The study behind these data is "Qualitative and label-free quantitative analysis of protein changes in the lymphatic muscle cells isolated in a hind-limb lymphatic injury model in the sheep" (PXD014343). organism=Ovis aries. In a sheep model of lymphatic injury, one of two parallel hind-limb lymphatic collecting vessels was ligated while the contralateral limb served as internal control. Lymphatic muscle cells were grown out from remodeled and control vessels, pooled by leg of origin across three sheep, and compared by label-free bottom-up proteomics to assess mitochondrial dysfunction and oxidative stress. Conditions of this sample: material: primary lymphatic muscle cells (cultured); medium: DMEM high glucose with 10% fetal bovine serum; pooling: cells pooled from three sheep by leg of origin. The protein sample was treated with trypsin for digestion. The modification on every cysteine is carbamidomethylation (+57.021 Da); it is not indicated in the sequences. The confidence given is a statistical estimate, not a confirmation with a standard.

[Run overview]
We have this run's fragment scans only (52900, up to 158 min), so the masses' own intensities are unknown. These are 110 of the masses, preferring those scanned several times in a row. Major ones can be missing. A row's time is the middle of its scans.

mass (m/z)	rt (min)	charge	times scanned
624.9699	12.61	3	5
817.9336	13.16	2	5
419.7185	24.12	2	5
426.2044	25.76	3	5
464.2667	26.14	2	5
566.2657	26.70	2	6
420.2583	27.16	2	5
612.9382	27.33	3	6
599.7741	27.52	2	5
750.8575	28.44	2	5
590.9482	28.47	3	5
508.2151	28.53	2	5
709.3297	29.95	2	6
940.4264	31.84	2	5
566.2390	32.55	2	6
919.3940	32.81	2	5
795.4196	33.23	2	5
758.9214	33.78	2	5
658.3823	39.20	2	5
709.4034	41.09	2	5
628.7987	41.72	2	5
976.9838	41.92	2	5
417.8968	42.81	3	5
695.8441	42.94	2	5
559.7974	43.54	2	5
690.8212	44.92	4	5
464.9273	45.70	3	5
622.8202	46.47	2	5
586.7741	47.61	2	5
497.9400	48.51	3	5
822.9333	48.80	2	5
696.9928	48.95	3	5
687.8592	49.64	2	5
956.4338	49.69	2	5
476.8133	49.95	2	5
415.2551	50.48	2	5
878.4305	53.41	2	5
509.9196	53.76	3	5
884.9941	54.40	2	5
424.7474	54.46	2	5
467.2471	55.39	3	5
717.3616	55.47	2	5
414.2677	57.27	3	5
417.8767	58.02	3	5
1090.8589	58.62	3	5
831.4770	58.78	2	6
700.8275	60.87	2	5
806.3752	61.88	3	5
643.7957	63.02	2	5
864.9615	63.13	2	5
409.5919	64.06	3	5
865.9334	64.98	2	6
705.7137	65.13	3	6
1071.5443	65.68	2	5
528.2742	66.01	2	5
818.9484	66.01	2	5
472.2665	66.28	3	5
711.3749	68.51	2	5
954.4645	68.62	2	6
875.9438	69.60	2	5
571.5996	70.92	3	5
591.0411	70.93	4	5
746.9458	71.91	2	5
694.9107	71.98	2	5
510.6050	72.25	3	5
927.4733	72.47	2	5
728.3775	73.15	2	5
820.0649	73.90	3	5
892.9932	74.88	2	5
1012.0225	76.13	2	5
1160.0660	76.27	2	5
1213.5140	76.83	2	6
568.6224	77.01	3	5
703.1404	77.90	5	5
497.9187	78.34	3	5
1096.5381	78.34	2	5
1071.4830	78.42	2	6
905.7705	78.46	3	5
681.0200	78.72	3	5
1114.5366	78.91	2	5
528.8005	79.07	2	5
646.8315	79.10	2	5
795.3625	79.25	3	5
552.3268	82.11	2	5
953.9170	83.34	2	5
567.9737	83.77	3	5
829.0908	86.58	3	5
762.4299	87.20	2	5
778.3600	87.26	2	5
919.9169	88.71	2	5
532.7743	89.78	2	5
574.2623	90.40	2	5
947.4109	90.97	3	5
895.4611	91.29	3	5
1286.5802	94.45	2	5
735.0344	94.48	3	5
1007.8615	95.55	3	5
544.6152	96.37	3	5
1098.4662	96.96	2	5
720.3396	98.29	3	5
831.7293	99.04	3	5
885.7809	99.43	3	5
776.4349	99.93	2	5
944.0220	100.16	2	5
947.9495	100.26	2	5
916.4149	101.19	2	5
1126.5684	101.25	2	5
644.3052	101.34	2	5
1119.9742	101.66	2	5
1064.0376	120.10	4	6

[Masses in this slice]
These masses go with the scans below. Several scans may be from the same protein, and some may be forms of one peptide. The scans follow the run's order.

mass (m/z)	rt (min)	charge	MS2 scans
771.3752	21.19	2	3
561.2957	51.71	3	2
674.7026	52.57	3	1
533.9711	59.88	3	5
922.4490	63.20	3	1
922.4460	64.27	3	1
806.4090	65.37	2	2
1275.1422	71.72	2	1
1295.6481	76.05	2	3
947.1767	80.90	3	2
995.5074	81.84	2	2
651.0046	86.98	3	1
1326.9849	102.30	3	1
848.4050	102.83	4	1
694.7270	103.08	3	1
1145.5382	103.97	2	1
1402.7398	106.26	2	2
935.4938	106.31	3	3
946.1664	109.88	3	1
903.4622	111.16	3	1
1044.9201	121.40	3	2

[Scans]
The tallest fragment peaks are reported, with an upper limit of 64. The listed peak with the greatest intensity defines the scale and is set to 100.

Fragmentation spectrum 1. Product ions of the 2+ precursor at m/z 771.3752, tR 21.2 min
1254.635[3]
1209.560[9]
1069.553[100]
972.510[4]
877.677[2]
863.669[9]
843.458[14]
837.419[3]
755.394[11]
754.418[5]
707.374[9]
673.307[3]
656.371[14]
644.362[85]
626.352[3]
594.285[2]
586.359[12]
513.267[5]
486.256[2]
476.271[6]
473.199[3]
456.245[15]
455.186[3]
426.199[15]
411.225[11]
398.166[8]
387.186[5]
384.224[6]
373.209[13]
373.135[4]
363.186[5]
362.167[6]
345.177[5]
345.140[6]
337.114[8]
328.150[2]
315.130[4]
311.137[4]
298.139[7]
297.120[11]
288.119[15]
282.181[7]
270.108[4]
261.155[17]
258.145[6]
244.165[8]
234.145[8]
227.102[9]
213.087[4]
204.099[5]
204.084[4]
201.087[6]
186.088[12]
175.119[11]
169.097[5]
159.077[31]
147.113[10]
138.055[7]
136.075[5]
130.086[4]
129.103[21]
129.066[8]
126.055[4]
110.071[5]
Peptide call: SAEGQPEAQPALESK (0.99)
What each peak is:
1254.635[3] "y12"
1209.560[9] "unknown"
1069.553[100] "y10"
972.510[4] "unknown"
877.677[2] "unknown"
863.669[9] "unknown"
843.458[14] "y8"
837.419[3] "unknown"
755.394[11] "y7-NH3"
754.418[5] "unknown"
707.374[9] "unknown"
673.307[3] "unknown"
656.371[14] "unknown"
644.362[85] "y6"
626.352[3] "y6-H2O"
594.285[2] "PEAQPA internal"
586.359[12] "unknown"
513.267[5] "unknown"
486.256[2] "unknown"
476.271[6] "y4"
473.199[3] "b5"
456.245[15] "unknown"
455.186[3] "b5-H2O"
426.199[15] "QPEA internal"
411.225[11] "PALE internal"
398.166[8] "unknown"
387.186[5] "unknown"
384.224[6] "unknown"
373.209[13] "unknown"
373.135[4] "unknown"
363.186[5] "y3"
362.167[6] "unknown"
345.177[5] "y3-H2O"
345.140[6] "b4"
337.114[8] "unknown"
328.150[2] "unknown"
315.130[4] "EGQ internal"
311.137[4] "unknown"
298.139[7] "PEA internal"
297.120[11] "EGQ-H2O internal"
288.119[15] "b3"
282.181[7] "PAL internal"
270.108[4] "b3-H2O"
261.155[17] "unknown"
258.145[6] "unknown"
244.165[8] "unknown"
234.145[8] "y2"
227.102[9] "PE internal"
213.087[4] "unknown"
204.099[5] "unknown"
204.084[4] "unknown"
201.087[6] "AE internal"
186.088[12] "GQ internal"
175.119[11] "unknown"
169.097[5] "PA internal"
159.077[31] "b2"
147.113[10] "y1"
138.055[7] "unknown"
136.075[5] "unknown"
130.086[4] "y1-NH3"
129.103[21] "y1-H2O"
129.066[8] "unknown"
126.055[4] "unknown"
110.071[5] "unknown"

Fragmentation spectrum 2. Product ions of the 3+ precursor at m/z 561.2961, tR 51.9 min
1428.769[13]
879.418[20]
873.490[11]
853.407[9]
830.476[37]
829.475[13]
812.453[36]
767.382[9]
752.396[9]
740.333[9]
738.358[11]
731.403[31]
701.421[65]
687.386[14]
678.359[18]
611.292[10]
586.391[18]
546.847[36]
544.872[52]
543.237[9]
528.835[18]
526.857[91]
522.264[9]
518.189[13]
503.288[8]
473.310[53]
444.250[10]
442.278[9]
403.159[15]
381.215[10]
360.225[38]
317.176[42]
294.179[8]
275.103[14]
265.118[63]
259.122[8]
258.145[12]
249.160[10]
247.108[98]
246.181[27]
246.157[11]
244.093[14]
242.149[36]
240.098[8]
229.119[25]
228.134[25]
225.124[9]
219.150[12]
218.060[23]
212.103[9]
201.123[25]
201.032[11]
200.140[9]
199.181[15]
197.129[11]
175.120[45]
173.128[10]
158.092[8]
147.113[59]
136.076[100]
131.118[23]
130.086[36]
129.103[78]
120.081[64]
Peptide call: KGCGHAELLEVLEAR (0.45)
What each peak is:
1428.769[13] "unknown"
879.418[20] "unknown"
873.490[11] "unknown"
853.407[9] "b8"
830.476[37] "unknown"
829.475[13] "y7"
812.453[36] "y7-NH3"
767.382[9] "unknown"
752.396[9] "unknown"
740.333[9] "unknown"
738.358[11] "unknown"
731.403[31] "unknown"
701.421[65] "unknown"
687.386[14] "unknown"
678.359[18] "unknown"
611.292[10] "unknown"
586.391[18] "unknown"
546.847[36] "unknown"
544.872[52] "unknown"
543.237[9] "unknown"
528.835[18] "unknown"
526.857[91] "unknown"
522.264[9] "unknown"
518.189[13] "unknown"
503.288[8] "unknown"
473.310[53] "unknown"
444.250[10] "unknown"
442.278[9] "unknown"
403.159[15] "unknown"
381.215[10] "unknown"
360.225[38] "unknown"
317.176[42] "unknown"
294.179[8] "y5 2+"
275.103[14] "unknown"
265.118[63] "unknown"
259.122[8] "unknown"
258.145[12] "unknown"
249.160[10] "unknown"
247.108[98] "unknown"
246.181[27] "unknown"
246.157[11] "y2"
244.093[14] "unknown"
242.149[36] "unknown"
240.098[8] "unknown"
229.119[25] "unknown"
228.134[25] "unknown"
225.124[9] "unknown"
219.150[12] "unknown"
218.060[23] "unknown"
212.103[9] "unknown"
201.123[25] "unknown"
201.032[11] "unknown"
200.140[9] "unknown"
199.181[15] "unknown"
197.129[11] "unknown"
175.120[45] "y1"
173.128[10] "unknown"
158.092[8] "y1-NH3"
147.113[59] "unknown"
136.076[100] "unknown"
131.118[23] "unknown"
130.086[36] "unknown"
129.103[78] "unknown"
120.081[64] "unknown"

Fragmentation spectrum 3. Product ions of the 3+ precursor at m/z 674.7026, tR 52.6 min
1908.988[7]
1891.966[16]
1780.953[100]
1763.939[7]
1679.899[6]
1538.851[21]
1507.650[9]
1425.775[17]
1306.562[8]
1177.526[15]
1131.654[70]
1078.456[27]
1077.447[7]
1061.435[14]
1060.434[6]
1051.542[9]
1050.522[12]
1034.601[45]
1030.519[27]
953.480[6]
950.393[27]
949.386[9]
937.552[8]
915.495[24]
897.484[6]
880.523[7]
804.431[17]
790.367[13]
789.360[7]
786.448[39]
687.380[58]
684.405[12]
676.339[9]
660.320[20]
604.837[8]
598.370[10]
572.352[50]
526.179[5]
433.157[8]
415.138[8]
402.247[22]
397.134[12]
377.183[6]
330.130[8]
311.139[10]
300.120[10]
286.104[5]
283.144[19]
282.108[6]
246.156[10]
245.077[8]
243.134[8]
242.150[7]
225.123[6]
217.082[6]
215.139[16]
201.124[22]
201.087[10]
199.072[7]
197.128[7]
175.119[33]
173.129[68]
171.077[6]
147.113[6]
Peptide call: IQNQLMSRPENIPVINR (0.90)
What each peak is:
1908.988[7] "unknown"
1891.966[16] "unknown"
1780.953[100] "y15"
1763.939[7] "y15-NH3"
1679.899[6] "unknown"
1538.851[21] "y13"
1507.650[9] "unknown"
1425.775[17] "y12"
1306.562[8] "unknown"
1177.526[15] "unknown"
1131.654[70] "unknown"
1078.456[27] "unknown"
1077.447[7] "unknown"
1061.435[14] "unknown"
1060.434[6] "unknown"
1051.542[9] "b9-NH3"
1050.522[12] "unknown"
1034.601[45] "unknown"
1030.519[27] "unknown"
953.480[6] "unknown"
950.393[27] "unknown"
949.386[9] "unknown"
937.552[8] "unknown"
915.495[24] "b16-H2O 2+"
897.484[6] "unknown"
880.523[7] "unknown"
804.431[17] "unknown"
790.367[13] "unknown"
789.360[7] "unknown"
786.448[39] "unknown"
687.380[58] "unknown"
684.405[12] "unknown"
676.339[9] "unknown"
660.320[20] "unknown"
604.837[8] "unknown"
598.370[10] "y5"
572.352[50] "unknown"
526.179[5] "unknown"
433.157[8] "unknown"
415.138[8] "unknown"
402.247[22] "y3"
397.134[12] "unknown"
377.183[6] "unknown"
330.130[8] "unknown"
311.139[10] "unknown"
300.120[10] "unknown"
286.104[5] "unknown"
283.144[19] "unknown"
282.108[6] "unknown"
246.156[10] "unknown"
245.077[8] "unknown"
243.134[8] "unknown"
242.150[7] "b2"
225.123[6] "b2-NH3"
217.082[6] "unknown"
215.139[16] "unknown"
201.124[22] "unknown"
201.087[10] "unknown"
199.072[7] "unknown"
197.128[7] "unknown"
175.119[33] "y1"
173.129[68] "unknown"
171.077[6] "unknown"
147.113[6] "unknown"

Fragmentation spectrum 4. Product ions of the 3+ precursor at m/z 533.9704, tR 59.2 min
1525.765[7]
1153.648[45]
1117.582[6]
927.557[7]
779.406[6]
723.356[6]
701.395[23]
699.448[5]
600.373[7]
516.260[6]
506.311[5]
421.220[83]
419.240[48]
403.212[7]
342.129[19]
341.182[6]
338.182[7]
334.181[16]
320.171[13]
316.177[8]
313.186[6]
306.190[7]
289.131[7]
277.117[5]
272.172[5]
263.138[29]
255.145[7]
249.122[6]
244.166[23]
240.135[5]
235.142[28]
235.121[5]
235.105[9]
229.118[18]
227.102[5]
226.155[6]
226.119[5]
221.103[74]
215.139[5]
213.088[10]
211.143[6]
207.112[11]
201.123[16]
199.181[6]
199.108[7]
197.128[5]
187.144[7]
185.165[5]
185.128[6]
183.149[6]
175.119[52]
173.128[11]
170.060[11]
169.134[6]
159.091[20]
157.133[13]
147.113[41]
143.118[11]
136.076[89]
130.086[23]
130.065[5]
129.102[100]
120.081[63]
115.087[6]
Peptide call: VYALPEDLVEVKPK (0.99)
What each peak is:
1525.765[7] "unknown"
1153.648[45] "y10"
1117.582[6] "unknown"
927.557[7] "y8"
779.406[6] "unknown"
723.356[6] "unknown"
701.395[23] "unknown"
699.448[5] "y6"
600.373[7] "y5"
516.260[6] "unknown"
506.311[5] "unknown"
421.220[83] "unknown"
419.240[48] "unknown"
403.212[7] "unknown"
342.129[19] "PED internal"
341.182[6] "unknown"
338.182[7] "unknown"
334.181[16] "b3"
320.171[13] "unknown"
316.177[8] "unknown"
313.186[6] "unknown"
306.190[7] "unknown"
289.131[7] "unknown"
277.117[5] "unknown"
272.172[5] "unknown"
263.138[29] "b2"
255.145[7] "unknown"
249.122[6] "unknown"
244.166[23] "y2"
240.135[5] "unknown"
235.142[28] "a2"
235.121[5] "unknown"
235.105[9] "unknown"
229.118[18] "unknown"
227.102[5] "unknown"
226.155[6] "y2-H2O"
226.119[5] "unknown"
221.103[74] "unknown"
215.139[5] "unknown"
213.088[10] "unknown"
211.143[6] "unknown"
207.112[11] "unknown"
201.123[16] "unknown"
199.181[6] "unknown"
199.108[7] "unknown"
197.128[5] "unknown"
187.144[7] "unknown"
185.165[5] "unknown"
185.128[6] "unknown"
183.149[6] "unknown"
175.119[52] "unknown"
173.128[11] "unknown"
170.060[11] "unknown"
169.134[6] "unknown"
159.091[20] "unknown"
157.133[13] "unknown"
147.113[41] "y1"
143.118[11] "unknown"
136.076[89] "imm Y"
130.086[23] "y1-NH3"
130.065[5] "unknown"
129.102[100] "y1-H2O"
120.081[63] "unknown"
115.087[6] "unknown"

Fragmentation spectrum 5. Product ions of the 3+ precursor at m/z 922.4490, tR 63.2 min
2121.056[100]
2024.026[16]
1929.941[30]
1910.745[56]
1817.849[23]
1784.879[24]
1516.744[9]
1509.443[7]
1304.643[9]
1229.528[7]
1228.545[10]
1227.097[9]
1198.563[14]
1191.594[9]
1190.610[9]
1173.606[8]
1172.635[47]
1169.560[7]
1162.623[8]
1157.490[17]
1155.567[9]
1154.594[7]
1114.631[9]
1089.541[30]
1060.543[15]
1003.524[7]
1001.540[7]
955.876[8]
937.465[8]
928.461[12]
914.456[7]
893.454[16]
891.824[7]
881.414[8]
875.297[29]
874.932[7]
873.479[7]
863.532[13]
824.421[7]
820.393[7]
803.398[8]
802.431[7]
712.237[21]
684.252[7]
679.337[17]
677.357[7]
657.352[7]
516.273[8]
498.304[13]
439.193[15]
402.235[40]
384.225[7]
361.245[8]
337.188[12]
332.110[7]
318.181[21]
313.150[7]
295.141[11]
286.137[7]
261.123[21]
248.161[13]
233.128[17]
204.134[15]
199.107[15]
Peptide call: GGPTGSMGPPAAPSSFRPEDELEHLTK (0.90)
What each peak is:
2121.056[100] "y19"
2024.026[16] "y18"
1929.941[30] "unknown"
1910.745[56] "unknown"
1817.849[23] "unknown"
1784.879[24] "y15"
1516.744[9] "unknown"
1509.443[7] "unknown"
1304.643[9] "unknown"
1229.528[7] "unknown"
1228.545[10] "unknown"
1227.097[9] "y23 2+"
1198.563[14] "unknown"
1191.594[9] "unknown"
1190.610[9] "unknown"
1173.606[8] "unknown"
1172.635[47] "unknown"
1169.560[7] "unknown"
1162.623[8] "unknown"
1157.490[17] "unknown"
1155.567[9] "unknown"
1154.594[7] "unknown"
1114.631[9] "unknown"
1089.541[30] "y20 2+"
1060.543[15] "unknown"
1003.524[7] "unknown"
1001.540[7] "unknown"
955.876[8] "unknown"
937.465[8] "unknown"
928.461[12] "y16 2+"
914.456[7] "unknown"
893.454[16] "unknown"
891.824[7] "unknown"
881.414[8] "unknown"
875.297[29] "unknown"
874.932[7] "unknown"
873.479[7] "unknown"
863.532[13] "unknown"
824.421[7] "unknown"
820.393[7] "unknown"
803.398[8] "unknown"
802.431[7] "unknown"
712.237[21] "unknown"
684.252[7] "unknown"
679.337[17] "unknown"
677.357[7] "unknown"
657.352[7] "unknown"
516.273[8] "unknown"
498.304[13] "y4"
439.193[15] "b6-H2O"
402.235[40] "unknown"
384.225[7] "unknown"
361.245[8] "y3"
337.188[12] "PPAA internal"
332.110[7] "unknown"
318.181[21] "unknown"
313.150[7] "b4"
295.141[11] "b4-H2O"
286.137[7] "unknown"
261.123[21] "unknown"
248.161[13] "y2"
233.128[17] "unknown"
204.134[15] "unknown"
199.107[15] "unknown"

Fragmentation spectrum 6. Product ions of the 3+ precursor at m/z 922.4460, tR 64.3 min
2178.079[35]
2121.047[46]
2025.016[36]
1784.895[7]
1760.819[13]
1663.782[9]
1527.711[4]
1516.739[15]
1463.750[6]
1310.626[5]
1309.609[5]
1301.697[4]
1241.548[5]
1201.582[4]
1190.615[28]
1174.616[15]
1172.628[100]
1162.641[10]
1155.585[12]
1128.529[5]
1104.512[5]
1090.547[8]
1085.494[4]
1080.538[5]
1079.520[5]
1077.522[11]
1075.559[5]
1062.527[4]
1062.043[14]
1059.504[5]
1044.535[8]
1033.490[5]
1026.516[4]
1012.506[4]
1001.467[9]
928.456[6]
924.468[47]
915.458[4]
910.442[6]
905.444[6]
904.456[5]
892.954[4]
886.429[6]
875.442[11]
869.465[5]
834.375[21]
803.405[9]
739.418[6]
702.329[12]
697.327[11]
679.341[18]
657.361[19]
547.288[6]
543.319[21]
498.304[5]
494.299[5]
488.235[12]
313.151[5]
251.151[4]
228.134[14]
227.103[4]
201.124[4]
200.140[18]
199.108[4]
The same precursor as scan 5. Shared peaks include that scan's b4, y4, y15, y16 2+ and y19.
Peptide call: GGPTGSMGPPAAPSSFRPEDELEHLTK (0.90)
What each peak is:
2178.079[35] "y20"
2121.047[46] "y19"
2025.016[36] "unknown"
1784.895[7] "y15"
1760.819[13] "unknown"
1663.782[9] "unknown"
1527.711[4] "unknown"
1516.739[15] "unknown"
1463.750[6] "unknown"
1310.626[5] "unknown"
1309.609[5] "unknown"
1301.697[4] "unknown"
1241.548[5] "unknown"
1201.582[4] "unknown"
1190.615[28] "unknown"
1174.616[15] "unknown"
1172.628[100] "unknown"
1162.641[10] "unknown"
1155.585[12] "unknown"
1128.529[5] "unknown"
1104.512[5] "unknown"
1090.547[8] "unknown"
1085.494[4] "unknown"
1080.538[5] "y20-H2O 2+"
1079.520[5] "unknown"
1077.522[11] "unknown"
1075.559[5] "unknown"
1062.527[4] "unknown"
1062.043[14] "unknown"
1059.504[5] "unknown"
1044.535[8] "unknown"
1033.490[5] "unknown"
1026.516[4] "unknown"
1012.506[4] "y18 2+"
1001.467[9] "unknown"
928.456[6] "y16 2+"
924.468[47] "unknown"
915.458[4] "unknown"
910.442[6] "unknown"
905.444[6] "unknown"
904.456[5] "unknown"
892.954[4] "y15 2+"
886.429[6] "unknown"
875.442[11] "unknown"
869.465[5] "y7"
834.375[21] "unknown"
803.405[9] "unknown"
739.418[6] "unknown"
702.329[12] "unknown"
697.327[11] "unknown"
679.341[18] "unknown"
657.361[19] "unknown"
547.288[6] "unknown"
543.319[21] "unknown"
498.304[5] "y4"
494.299[5] "unknown"
488.235[12] "unknown"
313.151[5] "b4"
251.151[4] "unknown"
228.134[14] "unknown"
227.103[4] "unknown"
201.124[4] "unknown"
200.140[18] "unknown"
199.108[4] "unknown"

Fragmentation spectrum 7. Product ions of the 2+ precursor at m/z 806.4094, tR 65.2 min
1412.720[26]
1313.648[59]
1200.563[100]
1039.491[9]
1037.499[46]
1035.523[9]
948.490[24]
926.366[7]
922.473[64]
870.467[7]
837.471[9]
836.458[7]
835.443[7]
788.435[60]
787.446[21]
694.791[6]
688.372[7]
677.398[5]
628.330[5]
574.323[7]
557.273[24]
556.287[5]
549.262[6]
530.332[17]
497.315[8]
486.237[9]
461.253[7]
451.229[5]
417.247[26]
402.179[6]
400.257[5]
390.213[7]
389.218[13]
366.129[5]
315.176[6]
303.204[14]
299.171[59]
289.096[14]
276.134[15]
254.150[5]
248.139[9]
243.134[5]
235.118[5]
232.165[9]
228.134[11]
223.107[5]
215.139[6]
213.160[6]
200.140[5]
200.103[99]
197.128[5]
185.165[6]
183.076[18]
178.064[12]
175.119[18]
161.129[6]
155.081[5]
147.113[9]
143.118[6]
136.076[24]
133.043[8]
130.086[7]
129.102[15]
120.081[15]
Peptide call: AQVIYDSFNLASAGR (0.99)
What each peak is:
1412.720[26] "y13"
1313.648[59] "y12"
1200.563[100] "y11"
1039.491[9] "unknown"
1037.499[46] "y10"
1035.523[9] "unknown"
948.490[24] "unknown"
926.366[7] "unknown"
922.473[64] "y9"
870.467[7] "unknown"
837.471[9] "unknown"
836.458[7] "unknown"
835.443[7] "y8"
788.435[60] "unknown"
787.446[21] "unknown"
694.791[6] "unknown"
688.372[7] "y7"
677.398[5] "unknown"
628.330[5] "unknown"
574.323[7] "y6"
557.273[24] "unknown"
556.287[5] "unknown"
549.262[6] "unknown"
530.332[17] "unknown"
497.315[8] "unknown"
486.237[9] "unknown"
461.253[7] "unknown"
451.229[5] "unknown"
417.247[26] "unknown"
402.179[6] "unknown"
400.257[5] "unknown"
390.213[7] "y4"
389.218[13] "unknown"
366.129[5] "YDS internal"
315.176[6] "unknown"
303.204[14] "unknown"
299.171[59] "b3"
289.096[14] "unknown"
276.134[15] "unknown"
254.150[5] "unknown"
248.139[9] "unknown"
243.134[5] "unknown"
235.118[5] "unknown"
232.165[9] "unknown"
228.134[11] "QV internal"
223.107[5] "unknown"
215.139[6] "unknown"
213.160[6] "VI internal"
200.140[5] "QV-CO internal"
200.103[99] "b2"
197.128[5] "unknown"
185.165[6] "VI-CO internal"
183.076[18] "b2-NH3"
178.064[12] "unknown"
175.119[18] "y1"
161.129[6] "unknown"
155.081[5] "unknown"
147.113[9] "unknown"
143.118[6] "unknown"
136.076[24] "imm Y"
133.043[8] "unknown"
130.086[7] "unknown"
129.102[15] "unknown"
120.081[15] "imm F"

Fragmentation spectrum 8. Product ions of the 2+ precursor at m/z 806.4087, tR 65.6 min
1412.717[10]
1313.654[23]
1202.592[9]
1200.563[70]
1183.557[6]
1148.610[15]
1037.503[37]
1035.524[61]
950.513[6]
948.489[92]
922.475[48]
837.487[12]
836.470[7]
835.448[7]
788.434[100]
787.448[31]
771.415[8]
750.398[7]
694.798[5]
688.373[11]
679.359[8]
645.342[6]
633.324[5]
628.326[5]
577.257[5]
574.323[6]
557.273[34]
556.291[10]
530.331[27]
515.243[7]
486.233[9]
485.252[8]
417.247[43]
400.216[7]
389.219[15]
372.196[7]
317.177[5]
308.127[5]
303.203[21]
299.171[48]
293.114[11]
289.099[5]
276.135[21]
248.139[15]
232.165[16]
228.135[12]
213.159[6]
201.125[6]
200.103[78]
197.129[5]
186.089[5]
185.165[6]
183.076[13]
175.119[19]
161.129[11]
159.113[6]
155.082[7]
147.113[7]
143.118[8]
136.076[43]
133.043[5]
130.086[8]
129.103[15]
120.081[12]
The same precursor as scan 7 and at about the same time. The peaks in common include scan 7's y1, y7, y8, y9, y10, y11, y12 and y13.
Peptide call: AQVIYDSFNLASAGR (0.99)
What each peak is:
1412.717[10] "y13"
1313.654[23] "y12"
1202.592[9] "unknown"
1200.563[70] "y11"
1183.557[6] "unknown"
1148.610[15] "unknown"
1037.503[37] "y10"
1035.524[61] "unknown"
950.513[6] "unknown"
948.489[92] "unknown"
922.475[48] "y9"
837.487[12] "unknown"
836.470[7] "unknown"
835.448[7] "y8"
788.434[100] "unknown"
787.448[31] "unknown"
771.415[8] "unknown"
750.398[7] "unknown"
694.798[5] "unknown"
688.373[11] "y7"
679.359[8] "unknown"
645.342[6] "unknown"
633.324[5] "unknown"
628.326[5] "unknown"
577.257[5] "unknown"
574.323[6] "unknown"
557.273[34] "unknown"
556.291[10] "unknown"
530.331[27] "unknown"
515.243[7] "unknown"
486.233[9] "unknown"
485.252[8] "unknown"
417.247[43] "unknown"
400.216[7] "unknown"
389.219[15] "unknown"
372.196[7] "y4-H2O"
317.177[5] "unknown"
308.127[5] "unknown"
303.203[21] "unknown"
299.171[48] "b3"
293.114[11] "unknown"
289.099[5] "unknown"
276.135[21] "unknown"
248.139[15] "unknown"
232.165[16] "unknown"
228.135[12] "unknown"
213.159[6] "unknown"
201.125[6] "unknown"
200.103[78] "b2"
197.129[5] "unknown"
186.089[5] "unknown"
185.165[6] "unknown"
183.076[13] "b2-NH3"
175.119[19] "y1"
161.129[11] "unknown"
159.113[6] "unknown"
155.082[7] "unknown"
147.113[7] "unknown"
143.118[8] "unknown"
136.076[43] "imm Y"
133.043[5] "unknown"
130.086[8] "unknown"
129.103[15] "unknown"
120.081[12] "imm F"

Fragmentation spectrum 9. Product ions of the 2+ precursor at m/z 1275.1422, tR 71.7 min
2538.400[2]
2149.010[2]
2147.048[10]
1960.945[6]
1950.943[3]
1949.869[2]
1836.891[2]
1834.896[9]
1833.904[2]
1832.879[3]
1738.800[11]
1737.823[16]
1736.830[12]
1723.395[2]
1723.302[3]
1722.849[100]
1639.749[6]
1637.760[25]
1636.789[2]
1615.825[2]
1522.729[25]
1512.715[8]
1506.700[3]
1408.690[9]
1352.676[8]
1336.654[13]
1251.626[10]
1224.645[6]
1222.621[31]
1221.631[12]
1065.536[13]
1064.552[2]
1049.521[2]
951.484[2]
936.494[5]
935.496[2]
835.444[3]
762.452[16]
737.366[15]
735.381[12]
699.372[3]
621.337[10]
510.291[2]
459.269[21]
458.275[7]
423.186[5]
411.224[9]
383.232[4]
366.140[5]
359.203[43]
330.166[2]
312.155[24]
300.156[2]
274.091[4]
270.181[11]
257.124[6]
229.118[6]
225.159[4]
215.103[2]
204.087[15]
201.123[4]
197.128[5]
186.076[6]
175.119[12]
Peptide call: VTELQQQPLCTSVNTIYDNAVR (0.99)
What each peak is:
2538.400[2] "unknown"
2149.010[2] "unknown"
2147.048[10] "unknown"
1960.945[6] "y17-H2O"
1950.943[3] "unknown"
1949.869[2] "unknown"
1836.891[2] "unknown"
1834.896[9] "unknown"
1833.904[2] "y16-NH3"
1832.879[3] "y16-H2O"
1738.800[11] "unknown"
1737.823[16] "unknown"
1736.830[12] "unknown"
1723.395[2] "unknown"
1723.302[3] "unknown"
1722.849[100] "y15"
1639.749[6] "unknown"
1637.760[25] "unknown"
1636.789[2] "unknown"
1615.825[2] "unknown"
1522.729[25] "unknown"
1512.715[8] "y13"
1506.700[3] "unknown"
1408.690[9] "unknown"
1352.676[8] "y12"
1336.654[13] "unknown"
1251.626[10] "y11"
1224.645[6] "unknown"
1222.621[31] "unknown"
1221.631[12] "unknown"
1065.536[13] "y9"
1064.552[2] "unknown"
1049.521[2] "unknown"
951.484[2] "y8"
936.494[5] "unknown"
935.496[2] "unknown"
835.444[3] "unknown"
762.452[16] "unknown"
737.366[15] "y6"
735.381[12] "unknown"
699.372[3] "b6"
621.337[10] "unknown"
510.291[2] "unknown"
459.269[21] "y4"
458.275[7] "unknown"
423.186[5] "unknown"
411.224[9] "unknown"
383.232[4] "unknown"
366.140[5] "unknown"
359.203[43] "unknown"
330.166[2] "b3"
312.155[24] "b3-H2O"
300.156[2] "unknown"
274.091[4] "unknown"
270.181[11] "unknown"
257.124[6] "unknown"
229.118[6] "unknown"
225.159[4] "unknown"
215.103[2] "unknown"
204.087[15] "unknown"
201.123[4] "b2"
197.128[5] "unknown"
186.076[6] "unknown"
175.119[12] "y1"

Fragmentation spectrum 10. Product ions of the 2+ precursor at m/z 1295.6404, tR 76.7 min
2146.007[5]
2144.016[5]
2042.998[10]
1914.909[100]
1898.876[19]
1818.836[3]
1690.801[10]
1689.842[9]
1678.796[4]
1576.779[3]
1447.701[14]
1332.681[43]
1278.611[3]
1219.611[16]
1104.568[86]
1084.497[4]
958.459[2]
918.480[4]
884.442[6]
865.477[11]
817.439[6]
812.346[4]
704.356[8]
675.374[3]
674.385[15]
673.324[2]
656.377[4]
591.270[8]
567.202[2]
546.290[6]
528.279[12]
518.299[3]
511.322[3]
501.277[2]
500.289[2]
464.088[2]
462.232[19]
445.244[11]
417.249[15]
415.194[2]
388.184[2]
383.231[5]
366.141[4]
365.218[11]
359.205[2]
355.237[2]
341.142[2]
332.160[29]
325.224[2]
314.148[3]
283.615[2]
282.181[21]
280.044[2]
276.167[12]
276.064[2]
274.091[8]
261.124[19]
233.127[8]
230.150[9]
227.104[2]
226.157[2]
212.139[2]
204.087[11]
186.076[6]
Peptide call: YPALTKPEN[Deamidated]QDIDWTLLEGETR (0.40) or YPALTKPENQDIDWTLLEGETR at M+1 (0.35) or YPALTKPENQ[Deamidated]DIDWTLLEGETR (0.20)
What each peak is (top candidate):
2146.007[5] "y18"
2144.016[5] "unknown"
2042.998[10] "unknown"
1914.909[100] "unknown"
1898.876[19] "y16-H2O"
1818.836[3] "unknown"
1690.801[10] "y14"
1689.842[9] "unknown"
1678.796[4] "unknown"
1576.779[3] "unknown"
1447.701[14] "y12"
1332.681[43] "y11"
1278.611[3] "unknown"
1219.611[16] "y10"
1104.568[86] "y9"
1084.497[4] "unknown"
958.459[2] "unknown"
918.480[4] "y8"
884.442[6] "unknown"
865.477[11] "unknown"
817.439[6] "y7"
812.346[4] "unknown"
704.356[8] "y6"
675.374[3] "unknown"
674.385[15] "b6"
673.324[2] "unknown"
656.377[4] "b6-H2O"
591.270[8] "y5"
567.202[2] "unknown"
546.290[6] "b5"
528.279[12] "b5-H2O"
518.299[3] "a5"
511.322[3] "PALTK internal"
501.277[2] "unknown"
500.289[2] "unknown"
464.088[2] "unknown"
462.232[19] "y4"
445.244[11] "b4"
417.249[15] "a4"
415.194[2] "IDW internal"
388.184[2] "y3-NH3"
383.231[5] "PALT internal"
366.141[4] "unknown"
365.218[11] "unknown"
359.205[2] "unknown"
355.237[2] "unknown"
341.142[2] "unknown"
332.160[29] "b3"
325.224[2] "unknown"
314.148[3] "b3-H2O"
283.615[2] "unknown"
282.181[21] "PAL internal"
280.044[2] "unknown"
276.167[12] "y2"
276.064[2] "unknown"
274.091[8] "unknown"
261.124[19] "b2"
233.127[8] "a2"
230.150[9] "TK internal"
227.104[2] "PE internal"
226.157[2] "KP internal"
212.139[2] "TK-H2O internal"
204.087[11] "unknown"
186.076[6] "unknown"

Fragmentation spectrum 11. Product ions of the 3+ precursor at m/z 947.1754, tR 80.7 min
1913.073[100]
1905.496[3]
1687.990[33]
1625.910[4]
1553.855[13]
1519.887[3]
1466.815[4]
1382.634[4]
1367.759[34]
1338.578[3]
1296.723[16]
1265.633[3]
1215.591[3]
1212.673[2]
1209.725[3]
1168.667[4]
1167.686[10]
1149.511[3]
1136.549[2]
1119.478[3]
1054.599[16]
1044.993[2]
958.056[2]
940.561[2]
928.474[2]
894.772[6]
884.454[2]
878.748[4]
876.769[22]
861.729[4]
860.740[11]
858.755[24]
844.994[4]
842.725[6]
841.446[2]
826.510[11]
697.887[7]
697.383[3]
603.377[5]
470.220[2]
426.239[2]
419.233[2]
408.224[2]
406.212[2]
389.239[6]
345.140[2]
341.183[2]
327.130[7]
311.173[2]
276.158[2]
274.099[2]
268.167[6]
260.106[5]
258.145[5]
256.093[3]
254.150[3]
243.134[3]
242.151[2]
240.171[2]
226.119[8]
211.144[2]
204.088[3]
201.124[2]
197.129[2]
Peptide call: GESALESGPVPGAPAGGPVHAVTVVTLLEK (0.90)
What each peak is:
1913.073[100] "y20"
1905.496[3] "unknown"
1687.990[33] "y17"
1625.910[4] "unknown"
1553.855[13] "unknown"
1519.887[3] "y15"
1466.815[4] "unknown"
1382.634[4] "unknown"
1367.759[34] "unknown"
1338.578[3] "unknown"
1296.723[16] "unknown"
1265.633[3] "unknown"
1215.591[3] "unknown"
1212.673[2] "unknown"
1209.725[3] "y11"
1168.667[4] "unknown"
1167.686[10] "unknown"
1149.511[3] "unknown"
1136.549[2] "unknown"
1119.478[3] "unknown"
1054.599[16] "unknown"
1044.993[2] "unknown"
958.056[2] "unknown"
940.561[2] "unknown"
928.474[2] "unknown"
894.772[6] "unknown"
884.454[2] "b20 2+"
878.748[4] "unknown"
876.769[22] "unknown"
861.729[4] "unknown"
860.740[11] "unknown"
858.755[24] "unknown"
844.994[4] "unknown"
842.725[6] "unknown"
841.446[2] "unknown"
826.510[11] "unknown"
697.887[7] "unknown"
697.383[3] "unknown"
603.377[5] "y5"
470.220[2] "unknown"
426.239[2] "unknown"
419.233[2] "unknown"
408.224[2] "unknown"
406.212[2] "unknown"
389.239[6] "y3"
345.140[2] "b4"
341.183[2] "SGPV internal"
327.130[7] "b4-H2O"
311.173[2] "GGPV internal"
276.158[2] "y2"
274.099[2] "b3"
268.167[6] "unknown"
260.106[5] "unknown"
258.145[5] "y2-H2O"
256.093[3] "b3-H2O"
254.150[3] "GPV internal"
243.134[3] "unknown"
242.151[2] "unknown"
240.171[2] "unknown"
226.119[8] "PGA internal"
211.144[2] "unknown"
204.088[3] "unknown"
201.124[2] "unknown"
197.129[2] "unknown"
Further peaks fit a co-eluting peptide: GPIASVAELNNPQSILLR (2+), giving b3 268.167, b5 426.239, y8 940.561, y9 1054.599, y10 1167.686, y11 1296.723

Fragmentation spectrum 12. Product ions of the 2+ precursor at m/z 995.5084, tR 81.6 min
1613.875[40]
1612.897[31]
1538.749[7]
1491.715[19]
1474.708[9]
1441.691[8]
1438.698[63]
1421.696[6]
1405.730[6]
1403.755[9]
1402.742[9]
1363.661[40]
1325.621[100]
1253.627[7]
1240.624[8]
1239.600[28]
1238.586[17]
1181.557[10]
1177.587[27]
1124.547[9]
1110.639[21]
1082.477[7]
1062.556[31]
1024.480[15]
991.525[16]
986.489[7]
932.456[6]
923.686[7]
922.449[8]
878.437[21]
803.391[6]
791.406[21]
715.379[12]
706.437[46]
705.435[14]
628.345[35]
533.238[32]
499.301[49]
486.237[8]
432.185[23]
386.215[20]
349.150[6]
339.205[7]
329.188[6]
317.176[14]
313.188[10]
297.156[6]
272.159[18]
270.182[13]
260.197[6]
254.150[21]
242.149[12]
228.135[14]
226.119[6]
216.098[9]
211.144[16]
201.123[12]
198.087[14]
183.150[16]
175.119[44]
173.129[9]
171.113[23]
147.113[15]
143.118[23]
Peptide call: GLTVQQWDALYTDLPNR (0.99)
What each peak is:
1613.875[40] "unknown"
1612.897[31] "unknown"
1538.749[7] "unknown"
1491.715[19] "b13"
1474.708[9] "unknown"
1441.691[8] "unknown"
1438.698[63] "unknown"
1421.696[6] "unknown"
1405.730[6] "unknown"
1403.755[9] "unknown"
1402.742[9] "unknown"
1363.661[40] "y11"
1325.621[100] "unknown"
1253.627[7] "unknown"
1240.624[8] "unknown"
1239.600[28] "unknown"
1238.586[17] "unknown"
1181.557[10] "unknown"
1177.587[27] "y10"
1124.547[9] "unknown"
1110.639[21] "unknown"
1082.477[7] "unknown"
1062.556[31] "y9"
1024.480[15] "unknown"
991.525[16] "y8"
986.489[7] "unknown"
932.456[6] "unknown"
923.686[7] "unknown"
922.449[8] "unknown"
878.437[21] "y7"
803.391[6] "unknown"
791.406[21] "unknown"
715.379[12] "y6"
706.437[46] "unknown"
705.435[14] "unknown"
628.345[35] "unknown"
533.238[32] "unknown"
499.301[49] "y4"
486.237[8] "WDAL internal"
432.185[23] "unknown"
386.215[20] "y3"
349.150[6] "unknown"
339.205[7] "unknown"
329.188[6] "unknown"
317.176[14] "unknown"
313.188[10] "unknown"
297.156[6] "unknown"
272.159[18] "b3"
270.182[13] "unknown"
260.197[6] "unknown"
254.150[21] "b3-H2O"
242.149[12] "unknown"
228.135[14] "unknown"
226.119[6] "unknown"
216.098[9] "unknown"
211.144[16] "unknown"
201.123[12] "unknown"
198.087[14] "unknown"
183.150[16] "unknown"
175.119[44] "y1"
173.129[9] "unknown"
171.113[23] "b2"
147.113[15] "unknown"
143.118[23] "a2"

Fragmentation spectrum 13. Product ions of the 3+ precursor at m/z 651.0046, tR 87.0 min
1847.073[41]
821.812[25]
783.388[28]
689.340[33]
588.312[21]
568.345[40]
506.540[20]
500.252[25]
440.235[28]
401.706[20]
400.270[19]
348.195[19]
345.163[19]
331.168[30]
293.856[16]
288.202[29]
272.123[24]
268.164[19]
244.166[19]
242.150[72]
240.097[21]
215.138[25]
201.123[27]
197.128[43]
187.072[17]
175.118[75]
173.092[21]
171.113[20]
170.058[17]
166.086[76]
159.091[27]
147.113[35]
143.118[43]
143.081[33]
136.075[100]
Peptide call: unknown

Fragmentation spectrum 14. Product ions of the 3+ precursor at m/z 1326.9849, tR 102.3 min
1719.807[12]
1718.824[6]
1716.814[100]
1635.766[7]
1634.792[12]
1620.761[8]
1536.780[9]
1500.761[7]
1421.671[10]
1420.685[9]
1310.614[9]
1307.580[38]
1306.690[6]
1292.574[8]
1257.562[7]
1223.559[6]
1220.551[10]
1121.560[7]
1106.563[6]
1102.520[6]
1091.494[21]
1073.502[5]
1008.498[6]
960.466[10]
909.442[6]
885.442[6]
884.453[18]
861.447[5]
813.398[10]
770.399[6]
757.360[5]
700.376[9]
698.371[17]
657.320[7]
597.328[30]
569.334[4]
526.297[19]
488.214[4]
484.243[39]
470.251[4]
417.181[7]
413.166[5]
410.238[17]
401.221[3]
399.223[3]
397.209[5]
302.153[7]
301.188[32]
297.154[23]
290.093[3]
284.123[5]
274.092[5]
Peptide call: VMAVDALVTSHPLTTPADEVNTPAQISEMFDTISYSK (0.90)
What each peak is:
1719.807[12] "unknown"
1718.824[6] "unknown"
1716.814[100] "y15"
1635.766[7] "unknown"
1634.792[12] "unknown"
1620.761[8] "unknown"
1536.780[9] "unknown"
1500.761[7] "unknown"
1421.671[10] "unknown"
1420.685[9] "unknown"
1310.614[9] "unknown"
1307.580[38] "y11"
1306.690[6] "unknown"
1292.574[8] "unknown"
1257.562[7] "unknown"
1223.559[6] "unknown"
1220.551[10] "y10"
1121.560[7] "unknown"
1106.563[6] "b11-H2O"
1102.520[6] "unknown"
1091.494[21] "y9"
1073.502[5] "y9-H2O"
1008.498[6] "unknown"
960.466[10] "y8"
909.442[6] "y16 2+"
885.442[6] "unknown"
884.453[18] "unknown"
861.447[5] "unknown"
813.398[10] "y7"
770.399[6] "unknown"
757.360[5] "unknown"
700.376[9] "b7"
698.371[17] "y6"
657.320[7] "unknown"
597.328[30] "y5"
569.334[4] "unknown"
526.297[19] "unknown"
488.214[4] "unknown"
484.243[39] "y4"
470.251[4] "unknown"
417.181[7] "MAVD internal"
413.166[5] "PADE internal"
410.238[17] "PAQI internal"
401.221[3] "b4"
399.223[3] "VDAL internal"
397.209[5] "y3"
302.153[7] "b3"
301.188[32] "unknown"
297.154[23] "PAQ internal"
290.093[3] "unknown"
284.123[5] "PAD internal"
274.092[5] "unknown"

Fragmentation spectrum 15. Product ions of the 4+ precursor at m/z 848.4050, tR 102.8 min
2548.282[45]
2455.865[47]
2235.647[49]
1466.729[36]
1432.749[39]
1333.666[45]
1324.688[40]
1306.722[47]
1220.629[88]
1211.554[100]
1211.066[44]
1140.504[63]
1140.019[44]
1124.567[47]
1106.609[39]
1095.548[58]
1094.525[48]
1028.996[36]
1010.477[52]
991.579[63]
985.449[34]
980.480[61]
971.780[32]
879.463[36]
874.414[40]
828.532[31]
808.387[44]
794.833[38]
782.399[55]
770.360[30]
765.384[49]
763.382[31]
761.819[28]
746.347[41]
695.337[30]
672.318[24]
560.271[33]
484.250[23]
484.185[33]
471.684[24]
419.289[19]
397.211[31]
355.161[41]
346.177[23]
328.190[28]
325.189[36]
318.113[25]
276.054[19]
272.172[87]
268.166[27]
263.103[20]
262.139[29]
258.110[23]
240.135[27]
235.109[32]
Peptide call: LVDPLGEMLAASWEEHATCLANAEEEHLPR at M+2 (0.90)
What each peak is:
2548.282[45] "unknown"
2455.865[47] "unknown"
2235.647[49] "unknown"
1466.729[36] "unknown"
1432.749[39] "unknown"
1333.666[45] "unknown"
1324.688[40] "unknown"
1306.722[47] "unknown"
1220.629[88] "unknown"
1211.554[100] "unknown"
1211.066[44] "y21 2+"
1140.504[63] "unknown"
1140.019[44] "y19 2+"
1124.567[47] "unknown"
1106.609[39] "unknown"
1095.548[58] "unknown"
1094.525[48] "y9"
1028.996[36] "unknown"
1010.477[52] "unknown"
991.579[63] "unknown"
985.449[34] "unknown"
980.480[61] "y8"
971.780[32] "unknown"
879.463[36] "unknown"
874.414[40] "y15 2+"
828.532[31] "unknown"
808.387[44] "unknown"
794.833[38] "unknown"
782.399[55] "unknown"
770.360[30] "y13 2+"
765.384[49] "unknown"
763.382[31] "y6-NH3"
761.819[28] "unknown"
746.347[41] "unknown"
695.337[30] "unknown"
672.318[24] "unknown"
560.271[33] "unknown"
484.250[23] "unknown"
484.185[33] "unknown"
471.684[24] "unknown"
419.289[19] "unknown"
397.211[31] "unknown"
355.161[41] "unknown"
346.177[23] "unknown"
328.190[28] "b3"
325.189[36] "unknown"
318.113[25] "unknown"
276.054[19] "unknown"
272.172[87] "y2"
268.166[27] "unknown"
263.103[20] "unknown"
262.139[29] "unknown"
258.110[23] "unknown"
240.135[27] "unknown"
235.109[32] "unknown"

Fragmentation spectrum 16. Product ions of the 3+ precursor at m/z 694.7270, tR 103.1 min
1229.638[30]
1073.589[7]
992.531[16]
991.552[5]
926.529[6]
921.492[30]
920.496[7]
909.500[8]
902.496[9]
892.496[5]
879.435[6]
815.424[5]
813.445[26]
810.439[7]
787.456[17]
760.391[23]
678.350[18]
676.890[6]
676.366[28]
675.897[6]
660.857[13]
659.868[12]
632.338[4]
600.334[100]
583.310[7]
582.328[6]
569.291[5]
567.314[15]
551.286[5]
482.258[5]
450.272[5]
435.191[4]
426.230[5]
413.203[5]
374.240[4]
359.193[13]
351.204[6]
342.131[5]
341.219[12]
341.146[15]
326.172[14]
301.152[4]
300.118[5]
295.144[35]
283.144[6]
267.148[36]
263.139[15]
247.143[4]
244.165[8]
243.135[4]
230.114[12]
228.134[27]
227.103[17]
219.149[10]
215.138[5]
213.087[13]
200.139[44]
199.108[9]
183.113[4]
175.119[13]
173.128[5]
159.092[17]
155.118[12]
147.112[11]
Peptide call: unassigned

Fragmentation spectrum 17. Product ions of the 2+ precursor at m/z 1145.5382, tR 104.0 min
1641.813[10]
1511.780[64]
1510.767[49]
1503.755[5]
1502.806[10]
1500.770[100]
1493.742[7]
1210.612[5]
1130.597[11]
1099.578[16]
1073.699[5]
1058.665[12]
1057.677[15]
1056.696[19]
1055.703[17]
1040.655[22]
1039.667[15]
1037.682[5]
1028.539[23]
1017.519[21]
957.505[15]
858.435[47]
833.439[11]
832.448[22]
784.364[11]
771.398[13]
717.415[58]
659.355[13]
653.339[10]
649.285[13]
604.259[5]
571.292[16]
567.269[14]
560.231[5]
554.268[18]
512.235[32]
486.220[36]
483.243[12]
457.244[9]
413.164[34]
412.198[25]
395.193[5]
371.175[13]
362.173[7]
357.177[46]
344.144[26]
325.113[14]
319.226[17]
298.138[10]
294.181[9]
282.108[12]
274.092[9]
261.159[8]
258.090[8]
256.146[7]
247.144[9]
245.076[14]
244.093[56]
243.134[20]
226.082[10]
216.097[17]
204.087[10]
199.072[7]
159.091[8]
Peptide call: NEIEYMPWQAAVSSLNYFK (0.90)
What each peak is:
1641.813[10] "y14"
1511.780[64] "y13 isotope"
1510.767[49] "y13"
1503.755[5] "unknown"
1502.806[10] "unknown"
1500.770[100] "unknown"
1493.742[7] "y13-NH3"
1210.612[5] "y11-NH3"
1130.597[11] "unknown"
1099.578[16] "y10"
1073.699[5] "unknown"
1058.665[12] "unknown"
1057.677[15] "unknown"
1056.696[19] "unknown"
1055.703[17] "unknown"
1040.655[22] "unknown"
1039.667[15] "unknown"
1037.682[5] "unknown"
1028.539[23] "y9"
1017.519[21] "unknown"
957.505[15] "y8"
858.435[47] "y7"
833.439[11] "unknown"
832.448[22] "unknown"
784.364[11] "unknown"
771.398[13] "y6"
717.415[58] "unknown"
659.355[13] "unknown"
653.339[10] "PWQAAV internal"
649.285[13] "b5"
604.259[5] "unknown"
571.292[16] "y4"
567.269[14] "unknown"
560.231[5] "unknown"
554.268[18] "PWQAA internal"
512.235[32] "unknown"
486.220[36] "b4"
483.243[12] "unknown"
457.244[9] "y3"
413.164[34] "unknown"
412.198[25] "PWQ internal"
395.193[5] "unknown"
371.175[13] "unknown"
362.173[7] "unknown"
357.177[46] "b3"
344.144[26] "unknown"
325.113[14] "unknown"
319.226[17] "unknown"
298.138[10] "unknown"
294.181[9] "y2"
282.108[12] "unknown"
274.092[9] "unknown"
261.159[8] "unknown"
258.090[8] "unknown"
256.146[7] "unknown"
247.144[9] "unknown"
245.076[14] "unknown"
244.093[56] "b2"
243.134[20] "unknown"
226.082[10] "b2-H2O"
216.097[17] "a2"
204.087[10] "unknown"
199.072[7] "unknown"
159.091[8] "imm W"

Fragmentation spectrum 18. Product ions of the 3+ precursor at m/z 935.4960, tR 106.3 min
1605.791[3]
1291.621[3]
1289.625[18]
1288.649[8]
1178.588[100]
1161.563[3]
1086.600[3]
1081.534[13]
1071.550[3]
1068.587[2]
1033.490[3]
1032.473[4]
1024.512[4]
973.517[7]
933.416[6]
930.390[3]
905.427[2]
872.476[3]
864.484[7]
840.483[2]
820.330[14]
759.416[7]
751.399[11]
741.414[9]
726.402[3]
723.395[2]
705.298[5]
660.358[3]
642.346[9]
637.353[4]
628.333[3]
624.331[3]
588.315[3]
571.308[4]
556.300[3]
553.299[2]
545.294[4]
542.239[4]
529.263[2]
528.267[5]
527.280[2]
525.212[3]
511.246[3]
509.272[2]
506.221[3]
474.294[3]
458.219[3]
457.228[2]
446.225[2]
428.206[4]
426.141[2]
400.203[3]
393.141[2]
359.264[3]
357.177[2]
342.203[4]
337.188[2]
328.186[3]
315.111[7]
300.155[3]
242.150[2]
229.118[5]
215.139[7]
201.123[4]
Peptide call: TISSSLAVVDLIDAIQPGCINYDLVK (0.99)
What each peak is:
1605.791[3] "y14"
1291.621[3] "unknown"
1289.625[18] "y11-NH3"
1288.649[8] "y11-H2O"
1178.588[100] "y10"
1161.563[3] "y10-NH3"
1086.600[3] "b11"
1081.534[13] "y9"
1071.550[3] "unknown"
1068.587[2] "b11-H2O"
1033.490[3] "unknown"
1032.473[4] "unknown"
1024.512[4] "y8"
973.517[7] "b10"
933.416[6] "unknown"
930.390[3] "unknown"
905.427[2] "unknown"
872.476[3] "unknown"
864.484[7] "y7"
840.483[2] "b9-H2O"
820.330[14] "unknown"
759.416[7] "b8"
751.399[11] "y6"
741.414[9] "b8-H2O"
726.402[3] "unknown"
723.395[2] "unknown"
705.298[5] "PGCINY internal"
660.358[3] "b7"
642.346[9] "b7-H2O"
637.353[4] "y5"
628.333[3] "unknown"
624.331[3] "unknown"
588.315[3] "unknown"
571.308[4] "b6-H2O"
556.300[3] "unknown"
553.299[2] "unknown"
545.294[4] "unknown"
542.239[4] "PGCIN internal"
529.263[2] "unknown"
528.267[5] "unknown"
527.280[2] "unknown"
525.212[3] "unknown"
511.246[3] "unknown"
509.272[2] "unknown"
506.221[3] "INYD internal"
474.294[3] "y4"
458.219[3] "b5-H2O"
457.228[2] "DLID internal"
446.225[2] "unknown"
428.206[4] "unknown"
426.141[2] "unknown"
400.203[3] "unknown"
393.141[2] "NYD internal"
359.264[3] "y3"
357.177[2] "unknown"
342.203[4] "DLI internal"
337.188[2] "unknown"
328.186[3] "VDL internal"
315.111[7] "PGC internal"
300.155[3] "IDA internal"
242.150[2] "IQ internal"
229.118[5] "DL internal"
215.139[7] "b2"
201.123[4] "IS internal"

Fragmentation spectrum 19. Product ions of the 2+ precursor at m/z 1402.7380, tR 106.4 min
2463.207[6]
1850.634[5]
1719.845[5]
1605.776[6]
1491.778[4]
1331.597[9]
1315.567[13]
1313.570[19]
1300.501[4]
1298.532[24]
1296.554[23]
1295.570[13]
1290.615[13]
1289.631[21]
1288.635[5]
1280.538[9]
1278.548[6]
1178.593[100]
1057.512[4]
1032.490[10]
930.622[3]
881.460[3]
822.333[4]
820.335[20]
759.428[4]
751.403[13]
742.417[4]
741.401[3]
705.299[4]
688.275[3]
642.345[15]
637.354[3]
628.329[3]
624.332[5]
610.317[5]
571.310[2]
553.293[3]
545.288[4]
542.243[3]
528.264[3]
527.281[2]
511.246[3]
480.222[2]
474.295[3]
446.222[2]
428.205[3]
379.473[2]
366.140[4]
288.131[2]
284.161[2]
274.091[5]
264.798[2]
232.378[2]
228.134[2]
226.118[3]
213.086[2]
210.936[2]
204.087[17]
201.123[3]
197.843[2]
Same neutral mass as scan 18, in a different charge state and at about the same time. Shared peaks include scan 18's b8, y4, y5, y6 and y10.
Peptide call: TISSSLAVVDLIDAIQPGCINYDLVK (0.60)
What each peak is:
2463.207[6] "unknown"
1850.634[5] "unknown"
1719.845[5] "unknown"
1605.776[6] "unknown"
1491.778[4] "unknown"
1331.597[9] "unknown"
1315.567[13] "unknown"
1313.570[19] "unknown"
1300.501[4] "unknown"
1298.532[24] "unknown"
1296.554[23] "unknown"
1295.570[13] "unknown"
1290.615[13] "unknown"
1289.631[21] "y11-NH3"
1288.635[5] "y11-H2O"
1280.538[9] "unknown"
1278.548[6] "unknown"
1178.593[100] "y10"
1057.512[4] "unknown"
1032.490[10] "unknown"
930.622[3] "unknown"
881.460[3] "unknown"
822.333[4] "unknown"
820.335[20] "unknown"
759.428[4] "b8"
751.403[13] "y6"
742.417[4] "unknown"
741.401[3] "unknown"
705.299[4] "unknown"
688.275[3] "unknown"
642.345[15] "b7-H2O"
637.354[3] "y5"
628.329[3] "unknown"
624.332[5] "unknown"
610.317[5] "unknown"
571.310[2] "b6-H2O"
553.293[3] "unknown"
545.288[4] "unknown"
542.243[3] "PGCIN internal"
528.264[3] "unknown"
527.281[2] "unknown"
511.246[3] "unknown"
480.222[2] "unknown"
474.295[3] "y4"
446.222[2] "unknown"
428.205[3] "unknown"
379.473[2] "unknown"
366.140[4] "unknown"
288.131[2] "unknown"
284.161[2] "b3-H2O"
274.091[5] "unknown"
264.798[2] "unknown"
232.378[2] "unknown"
228.134[2] "unknown"
226.118[3] "unknown"
213.086[2] "unknown"
210.936[2] "unknown"
204.087[17] "unknown"
201.123[3] "unknown"
197.843[2] "unknown"

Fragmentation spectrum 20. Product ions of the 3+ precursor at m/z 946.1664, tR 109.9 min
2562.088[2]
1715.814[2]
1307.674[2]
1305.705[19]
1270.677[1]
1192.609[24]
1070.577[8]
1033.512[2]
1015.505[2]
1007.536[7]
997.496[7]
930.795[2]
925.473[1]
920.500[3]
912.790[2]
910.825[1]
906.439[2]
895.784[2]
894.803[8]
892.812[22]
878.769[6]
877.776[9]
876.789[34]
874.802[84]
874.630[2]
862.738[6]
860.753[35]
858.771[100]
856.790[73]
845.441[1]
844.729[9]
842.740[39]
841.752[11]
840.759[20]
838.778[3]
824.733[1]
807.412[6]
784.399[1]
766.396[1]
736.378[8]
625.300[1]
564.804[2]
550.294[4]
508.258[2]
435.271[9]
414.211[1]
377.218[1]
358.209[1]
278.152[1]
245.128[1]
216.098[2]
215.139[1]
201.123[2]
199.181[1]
Peptide call: KQDATSTITSIASNIIGQSLAWDFIR (0.90)
What each peak is:
2562.088[2] "unknown"
1715.814[2] "unknown"
1307.674[2] "unknown"
1305.705[19] "y11"
1270.677[1] "unknown"
1192.609[24] "y10"
1070.577[8] "unknown"
1033.512[2] "b10"
1015.505[2] "b10-H2O"
1007.536[7] "y8"
997.496[7] "unknown"
930.795[2] "unknown"
925.473[1] "unknown"
920.500[3] "y7"
912.790[2] "unknown"
910.825[1] "unknown"
906.439[2] "unknown"
895.784[2] "unknown"
894.803[8] "unknown"
892.812[22] "unknown"
878.769[6] "unknown"
877.776[9] "unknown"
876.789[34] "unknown"
874.802[84] "unknown"
874.630[2] "unknown"
862.738[6] "unknown"
860.753[35] "unknown"
858.771[100] "unknown"
856.790[73] "unknown"
845.441[1] "b8"
844.729[9] "unknown"
842.740[39] "unknown"
841.752[11] "unknown"
840.759[20] "unknown"
838.778[3] "unknown"
824.733[1] "unknown"
807.412[6] "y6"
784.399[1] "unknown"
766.396[1] "b15 2+"
736.378[8] "y5"
625.300[1] "unknown"
564.804[2] "b11-H2O 2+"
550.294[4] "y4"
508.258[2] "b10-H2O 2+"
435.271[9] "y3"
414.211[1] "b8-H2O 2+"
377.218[1] "unknown"
358.209[1] "unknown"
278.152[1] "unknown"
245.128[1] "unknown"
216.098[2] "unknown"
215.139[1] "unknown"
201.123[2] "unknown"
199.181[1] "unknown"

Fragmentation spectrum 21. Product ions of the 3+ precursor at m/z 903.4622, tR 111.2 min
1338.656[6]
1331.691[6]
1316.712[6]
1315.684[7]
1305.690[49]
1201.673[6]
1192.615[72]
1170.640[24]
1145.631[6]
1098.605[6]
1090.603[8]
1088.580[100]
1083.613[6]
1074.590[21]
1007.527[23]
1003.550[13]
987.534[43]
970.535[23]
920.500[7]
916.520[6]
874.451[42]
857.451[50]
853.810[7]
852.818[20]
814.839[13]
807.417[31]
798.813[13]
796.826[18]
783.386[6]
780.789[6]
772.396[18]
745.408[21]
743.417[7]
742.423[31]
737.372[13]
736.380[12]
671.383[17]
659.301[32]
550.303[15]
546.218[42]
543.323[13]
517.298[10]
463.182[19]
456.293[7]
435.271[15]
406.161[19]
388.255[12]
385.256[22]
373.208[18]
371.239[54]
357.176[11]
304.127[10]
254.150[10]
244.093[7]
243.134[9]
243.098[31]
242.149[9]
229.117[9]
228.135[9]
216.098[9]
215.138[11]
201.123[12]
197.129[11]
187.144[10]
Compared with scan 20, this peptide measures about 128.11 Da lighter. Recurring here: that scan's y3, y4, y5, y6, y7, y8, y10 and y11.
Peptide call: QDATSTITSIASNIIGQSLAWDFIR (0.90)
What each peak is:
1338.656[6] "unknown"
1331.691[6] "unknown"
1316.712[6] "unknown"
1315.684[7] "unknown"
1305.690[49] "y11"
1201.673[6] "unknown"
1192.615[72] "y10"
1170.640[24] "unknown"
1145.631[6] "unknown"
1098.605[6] "unknown"
1090.603[8] "unknown"
1088.580[100] "unknown"
1083.613[6] "unknown"
1074.590[21] "unknown"
1007.527[23] "y8"
1003.550[13] "unknown"
987.534[43] "y18-H2O 2+"
970.535[23] "unknown"
920.500[7] "y7"
916.520[6] "unknown"
874.451[42] "unknown"
857.451[50] "unknown"
853.810[7] "unknown"
852.818[20] "unknown"
814.839[13] "unknown"
807.417[31] "y6"
798.813[13] "unknown"
796.826[18] "unknown"
783.386[6] "unknown"
780.789[6] "unknown"
772.396[18] "unknown"
745.408[21] "unknown"
743.417[7] "unknown"
742.423[31] "unknown"
737.372[13] "unknown"
736.380[12] "y5"
671.383[17] "unknown"
659.301[32] "unknown"
550.303[15] "y4"
546.218[42] "unknown"
543.323[13] "unknown"
517.298[10] "unknown"
463.182[19] "unknown"
456.293[7] "unknown"
435.271[15] "y3"
406.161[19] "unknown"
388.255[12] "unknown"
385.256[22] "unknown"
373.208[18] "TSIA internal"
371.239[54] "unknown"
357.176[11] "unknown"
304.127[10] "unknown"
254.150[10] "unknown"
244.093[7] "b2"
243.134[9] "unknown"
243.098[31] "unknown"
242.149[9] "unknown"
229.117[9] "unknown"
228.135[9] "unknown"
216.098[9] "a2"
215.138[11] "unknown"
201.123[12] "unknown"
197.129[11] "unknown"
187.144[10] "unknown"
Further peaks fit a co-eluting peptide: VAGTWYSLAMAASDISLLDAQSAPLR (3+), giving b3 228.135, y3 385.256, y4 456.293, y5 543.323, y6 671.383, y7 742.423, y8 857.451, y9 970.535, y10 1083.613

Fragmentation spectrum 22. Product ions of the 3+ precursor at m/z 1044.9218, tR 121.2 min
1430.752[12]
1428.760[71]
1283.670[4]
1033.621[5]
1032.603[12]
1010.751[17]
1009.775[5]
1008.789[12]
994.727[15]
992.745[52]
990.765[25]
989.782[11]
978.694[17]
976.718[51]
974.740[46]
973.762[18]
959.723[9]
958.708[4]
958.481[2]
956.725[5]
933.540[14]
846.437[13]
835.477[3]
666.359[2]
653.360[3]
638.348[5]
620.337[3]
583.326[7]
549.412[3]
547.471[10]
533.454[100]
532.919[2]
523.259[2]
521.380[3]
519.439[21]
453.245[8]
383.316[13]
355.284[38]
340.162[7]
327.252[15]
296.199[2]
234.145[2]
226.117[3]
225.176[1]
Peptide call: no reliable match

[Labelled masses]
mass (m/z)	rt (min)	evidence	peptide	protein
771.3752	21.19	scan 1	SAEGQPEAQPALESK	Caveolae-associated protein 3 (A0A835ZTF3)
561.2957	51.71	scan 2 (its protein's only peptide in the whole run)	KGCGHAELLEVLEAR (only a guess)	POLRMT, if the peptide is right (rests on one peptide)
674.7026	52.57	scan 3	IQNQLMSRPENIPVINR	Aminopeptidase (A0A835ZWQ5)
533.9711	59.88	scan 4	VYALPEDLVEVKPK	PLS3
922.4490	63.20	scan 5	GGPTGSMGPPAAPSSFRPEDELEHLTK	LIM zinc-binding domain-containing protein (A0A836APY9)
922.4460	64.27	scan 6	GGPTGSMGPPAAPSSFRPEDELEHLTK	LIM zinc-binding domain-containing protein (A0A836APY9)
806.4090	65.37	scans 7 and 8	AQVIYDSFNLASAGR	Aminopeptidase (A0A835ZWQ5)
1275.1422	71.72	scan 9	VTELQQQPLCTSVNTIYDNAVR	LRRC59
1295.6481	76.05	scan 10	YPALTKPEN[Deamidated]QDIDWTLLEGETR (modification uncertain)	PLS3
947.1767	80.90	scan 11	GESALESGPVPGAPAGGPVHAVTVVTLLEK	Caveolae-associated protein 3 (A0A835ZTF3)
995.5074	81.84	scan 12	GLTVQQWDALYTDLPNR	Phosphoacetylglucosamine mutase (A0A836ACW3)
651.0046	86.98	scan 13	not assigned	-
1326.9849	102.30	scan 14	VMAVDALVTSHPLTTPADEVNTPAQISEMFDTISYSK	Aminopeptidase (A0A835ZWQ5)
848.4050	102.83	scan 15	LVDPLGEMLAASWEEHATCLANAEEEHLPR at M+2	Phosphoacetylglucosamine mutase (A0A836ACW3)
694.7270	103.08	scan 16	not assigned	-
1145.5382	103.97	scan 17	NEIEYMPWQAAVSSLNYFK	Aminopeptidase (A0A835ZWQ5)
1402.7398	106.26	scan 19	TISSSLAVVDLIDAIQPGCINYDLVK (uncertain)	PLS3, if the peptide is right
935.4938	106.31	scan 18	TISSSLAVVDLIDAIQPGCINYDLVK	PLS3
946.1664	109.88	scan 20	KQDATSTITSIASNIIGQSLAWDFIR	Aminopeptidase (A0A835ZWQ5)
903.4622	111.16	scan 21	QDATSTITSIASNIIGQSLAWDFIR	Aminopeptidase (A0A835ZWQ5)
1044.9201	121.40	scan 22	not assigned	-

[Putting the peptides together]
- Scans 1 and 11: 2 peptides of Caveolae-associated protein 3 (JEQ12_006161, A0A835ZTF3). These scans cover residues 2-31 and 215-229 of its 258 residues.
- Scans 3, 7, 8, 14, 17, 20 and 21: 6 peptides of Aminopeptidase (JEQ12_007723, A0A835ZWQ5). These scans cover residues 442-478, 643-674, 689-707 and 857-882 of its 967 residues.
- Scans 4, 10 and 18: 3 peptides of Plastin 3 (PLS3, A0AC11CKC7). These scans cover residues 386-407, 557-582 and 609-622 of its 639 residues. Scan 19 may belong here too.
- Scans 12 and 15: 2 peptides of Phosphoacetylglucosamine mutase (JEQ12_018625, A0A836ACW3). These scans cover residues 100-129 and 459-475 of its 567 residues.